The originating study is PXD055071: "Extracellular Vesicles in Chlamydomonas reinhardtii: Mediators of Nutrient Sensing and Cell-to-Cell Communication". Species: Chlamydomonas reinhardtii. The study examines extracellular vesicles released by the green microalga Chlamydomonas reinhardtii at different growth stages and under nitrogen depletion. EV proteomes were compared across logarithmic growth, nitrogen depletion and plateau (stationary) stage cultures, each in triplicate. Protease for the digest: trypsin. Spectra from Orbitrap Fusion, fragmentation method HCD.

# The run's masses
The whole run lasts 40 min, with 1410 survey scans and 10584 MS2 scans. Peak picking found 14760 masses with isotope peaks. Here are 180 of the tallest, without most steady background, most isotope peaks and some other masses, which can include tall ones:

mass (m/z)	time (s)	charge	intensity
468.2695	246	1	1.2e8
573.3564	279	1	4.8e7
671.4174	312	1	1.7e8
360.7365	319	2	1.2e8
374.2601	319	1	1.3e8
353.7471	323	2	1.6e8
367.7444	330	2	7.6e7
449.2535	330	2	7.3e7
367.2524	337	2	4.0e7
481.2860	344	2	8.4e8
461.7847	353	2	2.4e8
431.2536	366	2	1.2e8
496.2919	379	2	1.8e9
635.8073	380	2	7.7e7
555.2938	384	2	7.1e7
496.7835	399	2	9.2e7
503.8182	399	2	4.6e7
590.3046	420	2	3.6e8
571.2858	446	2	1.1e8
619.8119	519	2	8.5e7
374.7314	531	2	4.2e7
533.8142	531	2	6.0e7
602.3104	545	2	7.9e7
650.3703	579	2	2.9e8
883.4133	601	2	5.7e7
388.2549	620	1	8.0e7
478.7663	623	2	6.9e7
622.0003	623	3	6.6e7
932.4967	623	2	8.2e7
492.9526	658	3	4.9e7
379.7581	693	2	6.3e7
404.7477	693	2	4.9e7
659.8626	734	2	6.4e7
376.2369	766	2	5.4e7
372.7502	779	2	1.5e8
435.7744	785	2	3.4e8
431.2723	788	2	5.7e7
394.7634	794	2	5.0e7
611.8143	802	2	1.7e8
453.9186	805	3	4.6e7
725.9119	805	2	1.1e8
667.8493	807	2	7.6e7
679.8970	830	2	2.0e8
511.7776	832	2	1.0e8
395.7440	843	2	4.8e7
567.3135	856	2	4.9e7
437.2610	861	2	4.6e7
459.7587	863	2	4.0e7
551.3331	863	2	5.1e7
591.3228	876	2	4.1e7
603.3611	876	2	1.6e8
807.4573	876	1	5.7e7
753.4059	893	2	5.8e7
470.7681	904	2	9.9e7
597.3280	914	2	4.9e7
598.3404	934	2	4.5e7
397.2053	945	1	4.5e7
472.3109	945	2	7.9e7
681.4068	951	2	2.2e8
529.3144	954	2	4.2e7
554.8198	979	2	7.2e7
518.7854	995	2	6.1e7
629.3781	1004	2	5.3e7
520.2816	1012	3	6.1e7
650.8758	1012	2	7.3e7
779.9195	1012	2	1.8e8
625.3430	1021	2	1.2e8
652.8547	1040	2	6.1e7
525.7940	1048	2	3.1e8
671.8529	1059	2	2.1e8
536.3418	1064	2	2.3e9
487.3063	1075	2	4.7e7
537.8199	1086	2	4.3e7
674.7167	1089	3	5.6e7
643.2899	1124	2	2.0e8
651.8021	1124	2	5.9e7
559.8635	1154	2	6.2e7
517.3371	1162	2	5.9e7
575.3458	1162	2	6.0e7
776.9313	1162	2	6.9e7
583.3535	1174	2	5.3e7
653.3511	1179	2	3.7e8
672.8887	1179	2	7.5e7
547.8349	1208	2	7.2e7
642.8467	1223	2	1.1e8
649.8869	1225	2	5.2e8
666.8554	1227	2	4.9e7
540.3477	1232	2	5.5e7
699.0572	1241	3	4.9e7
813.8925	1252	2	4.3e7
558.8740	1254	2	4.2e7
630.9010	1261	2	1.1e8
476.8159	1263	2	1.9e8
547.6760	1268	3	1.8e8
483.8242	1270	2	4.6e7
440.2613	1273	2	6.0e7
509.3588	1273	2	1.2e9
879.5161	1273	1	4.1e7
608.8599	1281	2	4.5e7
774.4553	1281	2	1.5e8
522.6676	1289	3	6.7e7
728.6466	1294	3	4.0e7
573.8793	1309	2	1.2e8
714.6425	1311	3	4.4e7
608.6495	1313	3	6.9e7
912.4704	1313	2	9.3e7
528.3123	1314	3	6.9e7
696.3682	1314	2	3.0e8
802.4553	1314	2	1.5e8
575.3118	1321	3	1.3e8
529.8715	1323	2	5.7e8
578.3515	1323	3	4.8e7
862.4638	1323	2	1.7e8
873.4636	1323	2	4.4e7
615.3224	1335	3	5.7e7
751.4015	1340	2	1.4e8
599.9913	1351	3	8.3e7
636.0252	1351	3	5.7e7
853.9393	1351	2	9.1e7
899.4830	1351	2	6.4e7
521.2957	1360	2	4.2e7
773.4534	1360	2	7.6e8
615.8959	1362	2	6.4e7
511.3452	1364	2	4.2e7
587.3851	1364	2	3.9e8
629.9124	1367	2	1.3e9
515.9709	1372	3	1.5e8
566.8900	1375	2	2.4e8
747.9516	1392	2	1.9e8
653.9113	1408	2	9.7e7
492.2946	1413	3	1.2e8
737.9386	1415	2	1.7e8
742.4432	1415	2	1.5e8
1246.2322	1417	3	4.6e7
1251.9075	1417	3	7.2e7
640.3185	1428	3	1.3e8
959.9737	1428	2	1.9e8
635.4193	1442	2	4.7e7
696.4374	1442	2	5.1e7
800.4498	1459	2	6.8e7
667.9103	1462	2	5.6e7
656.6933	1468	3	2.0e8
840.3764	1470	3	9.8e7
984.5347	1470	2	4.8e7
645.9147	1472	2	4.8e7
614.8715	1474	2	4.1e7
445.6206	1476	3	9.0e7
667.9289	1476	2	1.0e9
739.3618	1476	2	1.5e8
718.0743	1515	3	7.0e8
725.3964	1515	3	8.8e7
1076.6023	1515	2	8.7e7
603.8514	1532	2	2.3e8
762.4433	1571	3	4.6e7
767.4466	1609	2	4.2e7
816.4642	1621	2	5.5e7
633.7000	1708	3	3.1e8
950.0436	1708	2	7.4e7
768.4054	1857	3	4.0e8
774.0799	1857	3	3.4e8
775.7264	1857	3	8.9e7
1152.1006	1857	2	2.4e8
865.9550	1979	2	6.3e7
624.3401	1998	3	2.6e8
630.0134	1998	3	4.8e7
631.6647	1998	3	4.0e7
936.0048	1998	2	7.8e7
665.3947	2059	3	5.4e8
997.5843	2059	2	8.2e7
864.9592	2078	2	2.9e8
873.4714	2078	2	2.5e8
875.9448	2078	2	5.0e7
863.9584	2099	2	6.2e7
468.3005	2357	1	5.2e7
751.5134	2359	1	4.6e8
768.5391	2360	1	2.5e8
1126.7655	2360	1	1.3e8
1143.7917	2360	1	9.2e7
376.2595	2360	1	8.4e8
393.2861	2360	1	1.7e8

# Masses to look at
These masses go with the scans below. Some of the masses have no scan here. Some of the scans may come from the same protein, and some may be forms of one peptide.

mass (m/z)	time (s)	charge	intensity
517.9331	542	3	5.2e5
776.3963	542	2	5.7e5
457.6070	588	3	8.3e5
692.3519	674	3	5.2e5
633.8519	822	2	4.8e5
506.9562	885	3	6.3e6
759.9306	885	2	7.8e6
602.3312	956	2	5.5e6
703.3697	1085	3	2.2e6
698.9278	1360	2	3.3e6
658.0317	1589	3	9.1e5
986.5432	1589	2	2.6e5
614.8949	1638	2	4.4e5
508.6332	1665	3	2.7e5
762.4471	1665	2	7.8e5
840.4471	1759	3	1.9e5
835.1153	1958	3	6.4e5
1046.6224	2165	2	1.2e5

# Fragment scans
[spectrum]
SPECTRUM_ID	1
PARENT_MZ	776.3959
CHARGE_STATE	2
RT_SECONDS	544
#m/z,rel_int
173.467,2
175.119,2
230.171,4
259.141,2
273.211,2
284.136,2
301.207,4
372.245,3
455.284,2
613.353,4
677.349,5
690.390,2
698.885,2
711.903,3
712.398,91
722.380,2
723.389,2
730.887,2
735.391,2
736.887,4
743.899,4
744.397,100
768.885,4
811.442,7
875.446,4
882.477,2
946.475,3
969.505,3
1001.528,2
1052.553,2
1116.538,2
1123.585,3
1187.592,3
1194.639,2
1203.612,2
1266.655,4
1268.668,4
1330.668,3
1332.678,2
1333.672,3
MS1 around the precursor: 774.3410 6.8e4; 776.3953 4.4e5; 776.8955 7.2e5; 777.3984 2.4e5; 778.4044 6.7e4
Annotation: 744.397 precursor-CH4SO^2; 811.442 y(9)-CH4SO; 677.349 b(5); 301.207 b(1); 875.446 y(9); 613.353 b(5)-CH4SO; 230.171 whole tag; 969.505 y(11)-CH4SO; 372.245 b(2); 946.475 y(10); 175.119 y(1); 882.477 y(10)-CH4SO; 273.211 a(1); 1001.528 b(9); 259.141 y(2)-NH3; 455.284 b(3)-CH4SO
Assignment: [TMT6plex]-AAM[Oxidation]SAPGAVAGM[Oxidation]TR (prob. 90%)
Source protein: YdbS-like PH domain-containing protein (CHLRE_01g025350v5, A0A2K3E6F2)

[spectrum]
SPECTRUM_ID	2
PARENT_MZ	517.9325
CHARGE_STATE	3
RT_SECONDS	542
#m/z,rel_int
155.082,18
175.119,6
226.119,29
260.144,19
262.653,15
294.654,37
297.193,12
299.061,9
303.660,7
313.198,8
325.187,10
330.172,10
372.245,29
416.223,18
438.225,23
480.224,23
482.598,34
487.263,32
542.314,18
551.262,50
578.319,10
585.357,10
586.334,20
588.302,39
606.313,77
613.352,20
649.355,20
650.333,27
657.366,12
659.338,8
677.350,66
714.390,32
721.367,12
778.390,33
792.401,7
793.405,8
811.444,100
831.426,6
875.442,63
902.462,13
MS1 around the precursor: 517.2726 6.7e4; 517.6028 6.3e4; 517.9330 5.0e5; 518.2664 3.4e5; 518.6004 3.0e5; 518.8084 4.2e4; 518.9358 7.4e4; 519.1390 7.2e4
The same neutral mass as scan 1, in a different charge state and at about the same time. Recurring here: that scan's b(2), b(5), y(1) and y(9).
Annotation: 811.444 y(9)-CH4SO; 606.313 b(4); 677.350 b(5); 875.442 y(9); 551.262 y(5); 588.302 b(4)-H2O; 778.390 y(8); 714.390 y(8)-CH4SO; 487.263 y(5)-CH4SO; 226.119 internal-APG; 372.245 b(2); 650.333 y(6); 438.225 y(9)^2; 480.224 y(4); 586.334 y(6)-CH4SO; 613.352 b(5)-CH4SO; 649.355 a(5); 542.314 b(4)-CH4SO; 416.223 y(4)-CH4SO; 155.082 internal-PG; 902.462 b(8); 657.366 y(7)-CH4SO; 721.367 y(7); 325.187 internal-PGAV; 578.319 a(4); 659.338 b(5)-H2O; 831.426 b(7); 175.119 y(1)
Assignment: [TMT6plex]-AAM[Oxidation]SAPGAVAGM[Oxidation]TR (prob. 99%)
Source protein: YdbS-like PH domain-containing protein (CHLRE_01g025350v5, A0A2K3E6F2)

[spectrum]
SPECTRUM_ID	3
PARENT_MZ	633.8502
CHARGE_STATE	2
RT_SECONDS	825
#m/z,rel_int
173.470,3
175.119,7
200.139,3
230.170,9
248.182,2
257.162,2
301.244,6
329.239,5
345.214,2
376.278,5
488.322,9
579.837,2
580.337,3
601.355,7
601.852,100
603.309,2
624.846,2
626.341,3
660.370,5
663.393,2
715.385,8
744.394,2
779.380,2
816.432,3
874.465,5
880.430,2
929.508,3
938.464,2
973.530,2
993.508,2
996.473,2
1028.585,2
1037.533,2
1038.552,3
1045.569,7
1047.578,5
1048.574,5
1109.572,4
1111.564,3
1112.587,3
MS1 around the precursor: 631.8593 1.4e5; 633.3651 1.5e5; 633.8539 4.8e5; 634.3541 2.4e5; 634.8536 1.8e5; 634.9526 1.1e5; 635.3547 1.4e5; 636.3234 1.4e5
Annotation: 601.852 precursor-CH4SO^2; 488.322 y(4); 230.170 whole tag; 715.385 b(5)-CH4SO; 175.119 y(1); 301.244 a(1); 874.465 y(8)-CH4SO; 329.239 b(1); 816.432 b(6)-CH4SO; 993.508 b(7); 1028.585 b(8)-CH4SO; 880.430 b(6); 938.464 y(8); 624.846 precursor-H2O^2; 779.380 b(5); 257.162 y(2)-NH3
Assignment: [TMT6plex]-VSTM[Oxidation]DTLVR (prob. 99%)
Source protein: YdbS-like PH domain-containing protein (CHLRE_01g025350v5, A0A2K3E6F2)

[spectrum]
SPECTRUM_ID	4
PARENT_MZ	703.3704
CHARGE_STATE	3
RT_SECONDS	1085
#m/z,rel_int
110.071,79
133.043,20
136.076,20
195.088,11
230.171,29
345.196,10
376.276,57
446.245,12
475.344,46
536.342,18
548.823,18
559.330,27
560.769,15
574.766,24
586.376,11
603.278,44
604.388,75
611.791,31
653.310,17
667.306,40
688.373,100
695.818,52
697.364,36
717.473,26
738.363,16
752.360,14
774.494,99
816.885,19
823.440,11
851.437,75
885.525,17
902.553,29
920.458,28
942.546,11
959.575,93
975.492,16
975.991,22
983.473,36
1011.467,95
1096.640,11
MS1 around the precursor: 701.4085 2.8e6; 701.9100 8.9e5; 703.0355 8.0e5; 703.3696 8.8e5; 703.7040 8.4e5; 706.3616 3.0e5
Annotation: 688.373 b(4); 774.494 y(5); 1011.467 b(6); 959.575 y(7); 110.071 imm H; 851.437 b(5); 604.388 y(3); 376.276 y(1); 695.818 b(10)^2; 475.344 y(2); 603.278 b(8)^2; 667.306 b(9)^2; 983.473 a(6); 697.364 precursor-NH3^3; 230.171 whole tag; 902.553 y(6); 559.330 b(3); 717.473 y(4); 574.766 b(7)^2; 136.076 imm Y; 133.043 imm C(cam); 816.885 b(12)^2; 548.823 y(8)^2; 885.525 y(6)-NH3; 752.360 b(11)^2; 446.245 b(2); 1096.640 y(8); 823.440 a(5); 942.546 y(7)-NH3; 195.088 internal-HG; 586.376 y(3)-H2O; 345.196 b(1)
Assignment: [TMT6plex]-DTIEYC[Carbamidomethyl]HGQGIEVK[TMT6plex] via the M+1 peak (prob. 99%)
Source protein: Plasma membrane ATPase (PMA2, Q93Z22)

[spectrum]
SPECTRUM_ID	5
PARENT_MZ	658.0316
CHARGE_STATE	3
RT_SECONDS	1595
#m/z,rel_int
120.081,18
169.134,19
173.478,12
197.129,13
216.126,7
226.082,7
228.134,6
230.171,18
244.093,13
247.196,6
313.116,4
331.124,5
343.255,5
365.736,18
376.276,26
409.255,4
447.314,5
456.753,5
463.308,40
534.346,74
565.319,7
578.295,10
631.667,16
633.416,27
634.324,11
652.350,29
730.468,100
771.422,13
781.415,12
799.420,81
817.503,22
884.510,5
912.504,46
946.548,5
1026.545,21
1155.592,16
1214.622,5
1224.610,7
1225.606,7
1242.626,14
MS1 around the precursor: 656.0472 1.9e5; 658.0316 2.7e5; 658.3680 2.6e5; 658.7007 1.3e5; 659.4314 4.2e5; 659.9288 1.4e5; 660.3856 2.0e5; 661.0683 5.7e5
Annotation: 730.468 y(5); 799.420 b(5); 534.346 y(3); 912.504 b(6); 463.308 y(2); 652.350 b(4); 633.416 y(4); 376.276 y(1); 817.503 y(6); 1026.545 b(7); 169.134 internal-PV-CO; 365.736 y(5)^2; 120.081 imm F; 230.171 whole tag; 1155.592 b(8); 1242.626 b(9); 771.422 a(5); 197.129 internal-PV; 244.093 internal-NE; 781.415 b(5)-H2O; 565.319 b(3); 226.082 internal-NE-H2O; 1225.606 b(9)-NH3; 1224.610 b(9)-H2O; 228.134 internal-IN; 946.548 y(7); 884.510 a(6); 331.124 internal-NES; 1214.622 a(9); 409.255 y(6)^2; 313.116 internal-NES-H2O
Assignment: [TMT6plex]-AYTSFINESPVASK[TMT6plex] (prob. 99%)
Source protein: Dynamin-related GTPase (CHLRE_02g079550v5, A0A2K3E0G2)

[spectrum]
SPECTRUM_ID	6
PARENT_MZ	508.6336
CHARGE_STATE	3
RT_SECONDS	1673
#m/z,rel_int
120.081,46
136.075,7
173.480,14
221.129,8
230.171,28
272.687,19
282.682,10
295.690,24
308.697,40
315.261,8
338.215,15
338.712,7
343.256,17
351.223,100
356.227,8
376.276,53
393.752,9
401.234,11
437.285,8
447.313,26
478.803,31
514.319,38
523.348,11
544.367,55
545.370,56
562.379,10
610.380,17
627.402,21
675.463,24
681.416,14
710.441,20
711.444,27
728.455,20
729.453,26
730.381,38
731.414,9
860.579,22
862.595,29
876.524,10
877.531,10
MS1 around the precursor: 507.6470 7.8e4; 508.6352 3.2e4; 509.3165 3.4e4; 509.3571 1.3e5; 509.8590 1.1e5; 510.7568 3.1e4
Annotation: 376.276 y(1); 120.081 imm F; 514.319 b(3); 230.171 whole tag; 610.380 y(3); 681.416 y(4); 523.348 y(2)
Assignment: [TMT6plex]-NVASEIASFK[TMT6plex] (prob. 99%)
Source protein: Dynein beta chain, flagellar outer arm (ODA4, Q39565)

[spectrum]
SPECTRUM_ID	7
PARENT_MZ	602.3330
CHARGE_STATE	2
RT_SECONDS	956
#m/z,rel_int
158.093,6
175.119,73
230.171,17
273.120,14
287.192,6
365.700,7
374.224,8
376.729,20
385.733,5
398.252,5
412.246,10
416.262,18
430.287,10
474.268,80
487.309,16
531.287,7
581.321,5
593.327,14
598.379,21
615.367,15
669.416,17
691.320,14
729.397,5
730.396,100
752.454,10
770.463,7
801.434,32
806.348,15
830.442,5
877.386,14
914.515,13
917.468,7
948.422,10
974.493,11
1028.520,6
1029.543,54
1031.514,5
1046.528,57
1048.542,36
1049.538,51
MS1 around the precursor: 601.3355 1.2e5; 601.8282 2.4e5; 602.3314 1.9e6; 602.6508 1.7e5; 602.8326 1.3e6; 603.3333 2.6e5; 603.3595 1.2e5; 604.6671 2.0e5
Annotation: 730.396 b(5); 474.268 y(4); 175.119 y(1); 1029.543 b(8); 801.434 b(6); 230.171 whole tag; 487.309 b(3); 615.367 b(4); 593.327 precursor-H2O^2; 273.120 y(2)-NH3; 914.515 b(7); 374.224 b(2); 917.468 y(8); 287.192 b(1); 158.093 y(1)-NH3; 830.442 y(7)
Assignment: [TMT6plex]-GSLQDALDR (prob. 98%)
Source protein: Protein kinase domain-containing protein (CHLRE_02g117050v5, A0A2K3E3D1)

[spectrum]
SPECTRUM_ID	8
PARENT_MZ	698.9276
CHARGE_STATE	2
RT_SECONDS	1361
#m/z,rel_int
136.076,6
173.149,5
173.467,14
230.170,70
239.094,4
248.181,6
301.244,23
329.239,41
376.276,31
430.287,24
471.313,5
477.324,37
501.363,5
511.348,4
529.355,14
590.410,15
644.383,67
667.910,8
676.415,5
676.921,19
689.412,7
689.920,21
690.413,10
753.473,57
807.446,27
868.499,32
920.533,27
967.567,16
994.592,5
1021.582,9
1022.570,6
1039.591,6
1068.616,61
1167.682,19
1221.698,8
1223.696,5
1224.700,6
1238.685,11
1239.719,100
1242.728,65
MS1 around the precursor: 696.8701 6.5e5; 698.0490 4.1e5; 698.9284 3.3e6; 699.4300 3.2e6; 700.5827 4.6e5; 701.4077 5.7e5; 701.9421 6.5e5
Annotation: 230.170 whole tag; 644.383 b(4); 1068.616 y(7); 753.473 y(4); 329.239 b(1); 477.324 y(2); 868.499 y(5); 376.276 y(1); 920.533 b(6); 807.446 b(5); 430.287 b(2); 301.244 a(1); 689.920 precursor-H2O^2; 967.567 y(6); 590.410 y(3); 529.355 b(3); 690.413 precursor-NH3^2; 1021.582 b(7); 136.076 imm Y; 501.363 a(3); 511.348 b(3)-H2O
Assignment: [TMT6plex]-VTVDYITK[TMT6plex] (prob. 99%)
Source protein: Proteasome subunit alpha type (CHLRE_01g030850v5, A8HQI6)

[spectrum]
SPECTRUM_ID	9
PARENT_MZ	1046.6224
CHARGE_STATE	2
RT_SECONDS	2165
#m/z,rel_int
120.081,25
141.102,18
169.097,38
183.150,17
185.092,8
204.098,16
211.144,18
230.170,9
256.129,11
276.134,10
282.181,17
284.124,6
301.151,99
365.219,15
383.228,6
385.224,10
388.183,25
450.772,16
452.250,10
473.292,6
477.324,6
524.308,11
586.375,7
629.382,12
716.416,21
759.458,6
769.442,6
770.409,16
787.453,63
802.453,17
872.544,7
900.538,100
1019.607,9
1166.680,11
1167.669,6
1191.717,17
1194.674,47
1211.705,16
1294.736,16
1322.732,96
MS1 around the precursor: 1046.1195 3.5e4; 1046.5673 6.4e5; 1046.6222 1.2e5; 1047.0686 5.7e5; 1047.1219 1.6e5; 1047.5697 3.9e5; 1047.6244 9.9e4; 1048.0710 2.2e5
Annotation: 802.453 b(6); 1191.717 y(8); 230.170 whole tag; 586.375 b(4); 473.292 b(3); 477.324 y(2)
Assignment: [TMT6plex]-GSVISEVPLEYLVTK[TMT6plex] (prob. 90%)
Source protein: Low-CO2 inducible protein LCIB (LciB, Q75NZ2)

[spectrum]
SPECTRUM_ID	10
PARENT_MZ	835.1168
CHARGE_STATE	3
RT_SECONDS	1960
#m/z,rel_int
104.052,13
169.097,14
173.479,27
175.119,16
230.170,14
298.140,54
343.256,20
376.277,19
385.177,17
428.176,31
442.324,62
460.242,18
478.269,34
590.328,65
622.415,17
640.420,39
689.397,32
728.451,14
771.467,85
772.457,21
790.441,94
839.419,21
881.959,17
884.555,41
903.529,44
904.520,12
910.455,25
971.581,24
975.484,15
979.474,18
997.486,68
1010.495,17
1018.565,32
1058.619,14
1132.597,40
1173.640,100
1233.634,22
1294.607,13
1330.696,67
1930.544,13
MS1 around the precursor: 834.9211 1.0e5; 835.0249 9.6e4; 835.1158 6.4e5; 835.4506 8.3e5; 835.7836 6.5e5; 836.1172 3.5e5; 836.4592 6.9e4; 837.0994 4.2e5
Annotation: 1173.640 b(9); 790.441 y(8); 771.467 b(5); 1330.696 y(13); 590.328 y(6); 442.324 b(2); 903.529 y(9); 884.555 b(6); 1132.597 y(11); 640.420 b(4); 689.397 y(7); 1018.565 y(10); 428.176 internal-DPTN; 971.581 b(7); 1233.634 y(12); 343.256 b(1); 622.415 b(4)-H2O; 175.119 y(1); 230.170 whole tag; 1058.619 b(8); 104.052 imm M
Assignment: [TMT6plex]-LVPTMLSSDPTNDITVGSASLR (prob. 99%)
Source protein: Peptidase M11 gametolysin domain-containing protein (CHLRE_03g170850v5, A0A2K3DX32)

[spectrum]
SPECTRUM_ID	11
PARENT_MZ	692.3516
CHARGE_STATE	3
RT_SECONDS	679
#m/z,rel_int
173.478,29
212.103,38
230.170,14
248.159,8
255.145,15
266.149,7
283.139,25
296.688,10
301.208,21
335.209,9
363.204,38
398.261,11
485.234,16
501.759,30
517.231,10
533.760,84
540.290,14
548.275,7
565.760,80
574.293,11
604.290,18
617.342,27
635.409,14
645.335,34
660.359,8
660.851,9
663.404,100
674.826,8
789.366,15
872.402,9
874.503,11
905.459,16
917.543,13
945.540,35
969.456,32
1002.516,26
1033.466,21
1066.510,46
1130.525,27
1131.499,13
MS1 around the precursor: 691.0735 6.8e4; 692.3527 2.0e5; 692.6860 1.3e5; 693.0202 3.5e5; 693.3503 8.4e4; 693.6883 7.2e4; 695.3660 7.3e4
Annotation: 663.404 b(5); 533.760 y(10)-CH4SO^2; 565.760 y(10)^2; 1066.510 y(10)-CH4SO; 363.204 internal-PPPA; 212.103 internal-PGG; 945.540 b(9); 969.456 y(9)-CH4SO; 1130.525 y(10); 283.139 internal-GQP; 1033.466 y(9); 301.208 b(1); 604.290 y(5); 485.234 y(9)-CH4SO^2; 789.366 y(7); 635.409 a(5); 540.290 y(5)-CH4SO; 230.170 whole tag; 917.543 a(9); 398.261 b(2); 874.503 b(8); 517.231 y(9)^2; 872.402 y(8)-CH4SO; 266.149 internal-PPA
Assignment: [TMT6plex]-APPPAPGGAPPM[Oxidation]GQPM[Oxidation]GQR (prob. 90%)
Source protein: Dynamin-related GTPase (CHLRE_02g079550v5, A0A2K3E0G2)

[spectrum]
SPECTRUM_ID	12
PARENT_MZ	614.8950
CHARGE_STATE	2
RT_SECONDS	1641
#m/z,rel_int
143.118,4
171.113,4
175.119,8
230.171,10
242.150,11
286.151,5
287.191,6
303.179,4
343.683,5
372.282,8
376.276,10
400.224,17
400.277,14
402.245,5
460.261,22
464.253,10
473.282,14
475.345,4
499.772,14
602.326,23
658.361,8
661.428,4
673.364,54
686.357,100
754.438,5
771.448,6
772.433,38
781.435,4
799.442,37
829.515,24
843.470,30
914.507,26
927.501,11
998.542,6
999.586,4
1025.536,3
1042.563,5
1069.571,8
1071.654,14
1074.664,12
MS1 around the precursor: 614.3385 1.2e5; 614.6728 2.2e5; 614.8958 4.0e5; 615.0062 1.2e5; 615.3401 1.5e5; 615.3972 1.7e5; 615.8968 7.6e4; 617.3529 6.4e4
Annotation: 829.515 y(5); 400.277 b(2); 230.171 whole tag; 376.276 y(1); 372.282 a(2); 287.191 b(1); 475.345 y(2); 661.428 y(3)
Assignment: [TMT6plex]-GLPAWVK[TMT6plex] (prob. 90%)
Source protein: Protein kinase domain-containing protein (CHLRE_02g117050v5, A0A2K3E3D1)
Further peaks fit a co-eluting peptide: [TMT6plex]-TEPELQAAVAEAVQR/3 at m/z 614.34, with 175.119 y(1); 303.179 y(2); 402.245 y(3); 460.261 b(2); 473.282 y(4); 602.326 y(5); 673.364 y(6); 686.357 b(4); 772.433 y(7); 799.442 b(5); 843.470 y(8); 914.507 y(9); 927.501 b(6); 998.542 b(7); 1042.563 y(10); 1069.571 b(8)

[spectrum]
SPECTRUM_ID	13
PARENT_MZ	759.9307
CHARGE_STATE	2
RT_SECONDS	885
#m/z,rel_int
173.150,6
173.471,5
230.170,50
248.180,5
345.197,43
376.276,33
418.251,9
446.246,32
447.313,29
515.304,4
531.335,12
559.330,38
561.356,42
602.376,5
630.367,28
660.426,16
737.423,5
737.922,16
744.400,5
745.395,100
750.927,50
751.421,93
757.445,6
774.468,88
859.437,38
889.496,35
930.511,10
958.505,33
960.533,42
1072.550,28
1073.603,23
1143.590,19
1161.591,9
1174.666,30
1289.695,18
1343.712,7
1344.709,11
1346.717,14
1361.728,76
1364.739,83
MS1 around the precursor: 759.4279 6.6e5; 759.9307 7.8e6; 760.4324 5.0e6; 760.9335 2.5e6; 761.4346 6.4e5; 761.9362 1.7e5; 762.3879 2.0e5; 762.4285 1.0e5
Annotation: 745.395 b(5); 751.421 precursor-NH3^2; 774.468 y(5); 750.927 precursor-H2O^2; 230.170 whole tag; 345.197 b(1); 960.533 y(7); 561.356 y(3); 559.330 b(3); 859.437 b(6); 889.496 y(6); 376.276 y(1); 958.505 b(7); 446.246 b(2); 1174.666 y(9); 447.313 y(2); 1072.550 b(8); 630.367 b(4); 1143.590 b(9); 660.426 y(4); 531.335 a(3); 930.511 a(7); 418.251 a(2); 757.445 y(5)-NH3; 602.376 a(4)
Assignment: [TMT6plex]-DTLADNVNAK[TMT6plex] (prob. 99%)
Source protein: Plasma membrane ATPase (PMA2, Q93Z22)

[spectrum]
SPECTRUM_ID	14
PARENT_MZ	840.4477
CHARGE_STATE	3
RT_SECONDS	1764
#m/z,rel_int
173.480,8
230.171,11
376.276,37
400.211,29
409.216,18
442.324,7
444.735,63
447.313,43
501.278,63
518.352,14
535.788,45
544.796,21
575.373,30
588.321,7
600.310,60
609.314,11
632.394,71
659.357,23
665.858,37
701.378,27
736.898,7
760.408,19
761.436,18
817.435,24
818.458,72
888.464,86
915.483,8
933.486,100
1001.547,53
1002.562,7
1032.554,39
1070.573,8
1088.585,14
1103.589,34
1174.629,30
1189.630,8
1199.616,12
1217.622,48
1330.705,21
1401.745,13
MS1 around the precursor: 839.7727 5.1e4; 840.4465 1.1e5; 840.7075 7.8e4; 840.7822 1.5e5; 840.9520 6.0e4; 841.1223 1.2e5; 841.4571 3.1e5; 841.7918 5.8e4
Relative to scan 10, this peptide measures about 15.99 Da heavier. Recurring here: that scan's b(2) and y(13). Shifted by that mass: scan 10's b(9) to 1189.630.
Annotation: 665.858 y(13)^2; 1330.705 y(13); 230.171 whole tag; 1189.630 b(9); 442.324 b(2)
Assignment: [TMT6plex]-LVPTM[Oxidation]LSSDPTNDITVGSASLR (prob. 60%); or something else (prob. 40%)
Source protein: Peptidase M11 gametolysin domain-containing protein (CHLRE_03g170850v5, A0A2K3DX32), if the peptide is right

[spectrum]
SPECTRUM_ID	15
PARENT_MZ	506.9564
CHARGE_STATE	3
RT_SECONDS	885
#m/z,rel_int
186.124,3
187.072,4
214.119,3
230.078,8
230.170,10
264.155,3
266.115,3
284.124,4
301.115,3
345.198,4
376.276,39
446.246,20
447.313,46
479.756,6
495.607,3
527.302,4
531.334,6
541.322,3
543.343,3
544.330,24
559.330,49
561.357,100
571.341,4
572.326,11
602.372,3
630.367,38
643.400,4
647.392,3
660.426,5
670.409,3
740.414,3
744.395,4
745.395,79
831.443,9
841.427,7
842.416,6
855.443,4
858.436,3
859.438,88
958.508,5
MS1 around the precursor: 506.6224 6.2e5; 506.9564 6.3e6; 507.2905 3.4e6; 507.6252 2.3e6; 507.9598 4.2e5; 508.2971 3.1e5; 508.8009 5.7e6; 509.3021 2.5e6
Same neutral mass as scan 13, at another charge and at about the same time. Shared peaks include that scan's b(4), b(5), b(6), b(7), y(1), y(2), y(3) and y(4).
Annotation: 561.357 y(3); 859.438 b(6); 745.395 b(5); 559.330 b(3); 447.313 y(2); 376.276 y(1); 630.367 b(4); 544.330 y(3)-NH3; 446.246 b(2); 230.170 whole tag; 831.443 a(6); 230.078 internal-DN; 841.427 b(6)-H2O; 842.416 b(6)-NH3; 531.334 a(3); 660.426 y(4); 958.508 b(7); 187.072 internal-AD; 345.198 b(1); 643.400 y(4)-NH3; 186.124 internal-NV-CO; 301.115 internal-ADN; 541.322 b(3)-H2O; 602.372 a(4); 543.343 y(3)-H2O; 214.119 internal-NV
Assignment: [TMT6plex]-DTLADNVNAK[TMT6plex] (prob. 99%)
Source protein: Plasma membrane ATPase (PMA2, Q93Z22)

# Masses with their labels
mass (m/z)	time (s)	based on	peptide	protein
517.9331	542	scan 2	[TMT6plex]-AAM[Oxidation]SAPGAVAGM[Oxidation]TR	YdbS-like PH domain-containing protein (A0A2K3E6F2)
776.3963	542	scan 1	[TMT6plex]-AAM[Oxidation]SAPGAVAGM[Oxidation]TR	YdbS-like PH domain-containing protein (A0A2K3E6F2)
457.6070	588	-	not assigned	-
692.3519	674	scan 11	[TMT6plex]-APPPAPGGAPPM[Oxidation]GQPM[Oxidation]GQR	Dynamin-related GTPase (A0A2K3E0G2)
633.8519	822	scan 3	[TMT6plex]-VSTM[Oxidation]DTLVR	YdbS-like PH domain-containing protein (A0A2K3E6F2)
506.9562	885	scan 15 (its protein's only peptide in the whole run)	[TMT6plex]-DTLADNVNAK[TMT6plex]	PMA2 (rests on one peptide)
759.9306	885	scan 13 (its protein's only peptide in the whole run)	[TMT6plex]-DTLADNVNAK[TMT6plex]	PMA2 (rests on one peptide)
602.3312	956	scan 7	[TMT6plex]-GSLQDALDR	Protein kinase domain-containing protein (A0A2K3E3D1)
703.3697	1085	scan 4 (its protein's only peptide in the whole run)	[TMT6plex]-DTIEYC[Carbamidomethyl]HGQGIEVK[TMT6plex] via the M+1 peak	PMA2 (rests on one peptide)
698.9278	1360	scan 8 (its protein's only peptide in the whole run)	[TMT6plex]-VTVDYITK[TMT6plex]	Proteasome subunit alpha type (A8HQI6) (rests on one peptide)
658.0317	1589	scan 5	[TMT6plex]-AYTSFINESPVASK[TMT6plex]	Dynamin-related GTPase (A0A2K3E0G2)
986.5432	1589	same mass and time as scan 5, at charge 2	[TMT6plex]-AYTSFINESPVASK[TMT6plex]	Dynamin-related GTPase (A0A2K3E0G2)
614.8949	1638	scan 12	[TMT6plex]-GLPAWVK[TMT6plex]	Protein kinase domain-containing protein (A0A2K3E3D1)
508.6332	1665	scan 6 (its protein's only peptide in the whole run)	[TMT6plex]-NVASEIASFK[TMT6plex]	ODA4 (rests on one peptide)
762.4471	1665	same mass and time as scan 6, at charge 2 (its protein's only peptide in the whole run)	[TMT6plex]-NVASEIASFK[TMT6plex]	ODA4 (rests on one peptide)
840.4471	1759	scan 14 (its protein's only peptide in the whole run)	[TMT6plex]-LVPTM[Oxidation]LSSDPTNDITVGSASLR (uncertain)	Peptidase M11 gametolysin domain-containing protein (A0A2K3DX32), if the peptide is right (rests on one peptide)
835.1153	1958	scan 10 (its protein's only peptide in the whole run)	[TMT6plex]-LVPTMLSSDPTNDITVGSASLR	Peptidase M11 gametolysin domain-containing protein (A0A2K3DX32) (rests on one peptide)
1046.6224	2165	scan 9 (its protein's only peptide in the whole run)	[TMT6plex]-GSVISEVPLEYLVTK[TMT6plex]	LciB (rests on one peptide)

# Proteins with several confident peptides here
- Scans 1, 2 and 3: 2 peptides of YdbS-like PH domain-containing protein (CHLRE_01g025350v5, A0A2K3E6F2). These scans cover residues 94-107 and 124-132 of its 189 residues.
- Scans 4, 13 and 15: 2 peptides of Plasma membrane ATPase (PMA2, Q93Z22). These scans cover residues 456-465 and 511-524 of its 1081 residues.
- Scans 5 and 11: 2 peptides of Dynamin-related GTPase (CHLRE_02g079550v5, A0A2K3E0G2). These scans cover residues 57-70 and 840-858 of its 868 residues.
- Scans 7 and 12: 2 peptides of Protein kinase domain-containing protein (CHLRE_02g117050v5, A0A2K3E3D1). These scans cover residues 829-835 and 1339-1347 of its 1539 residues.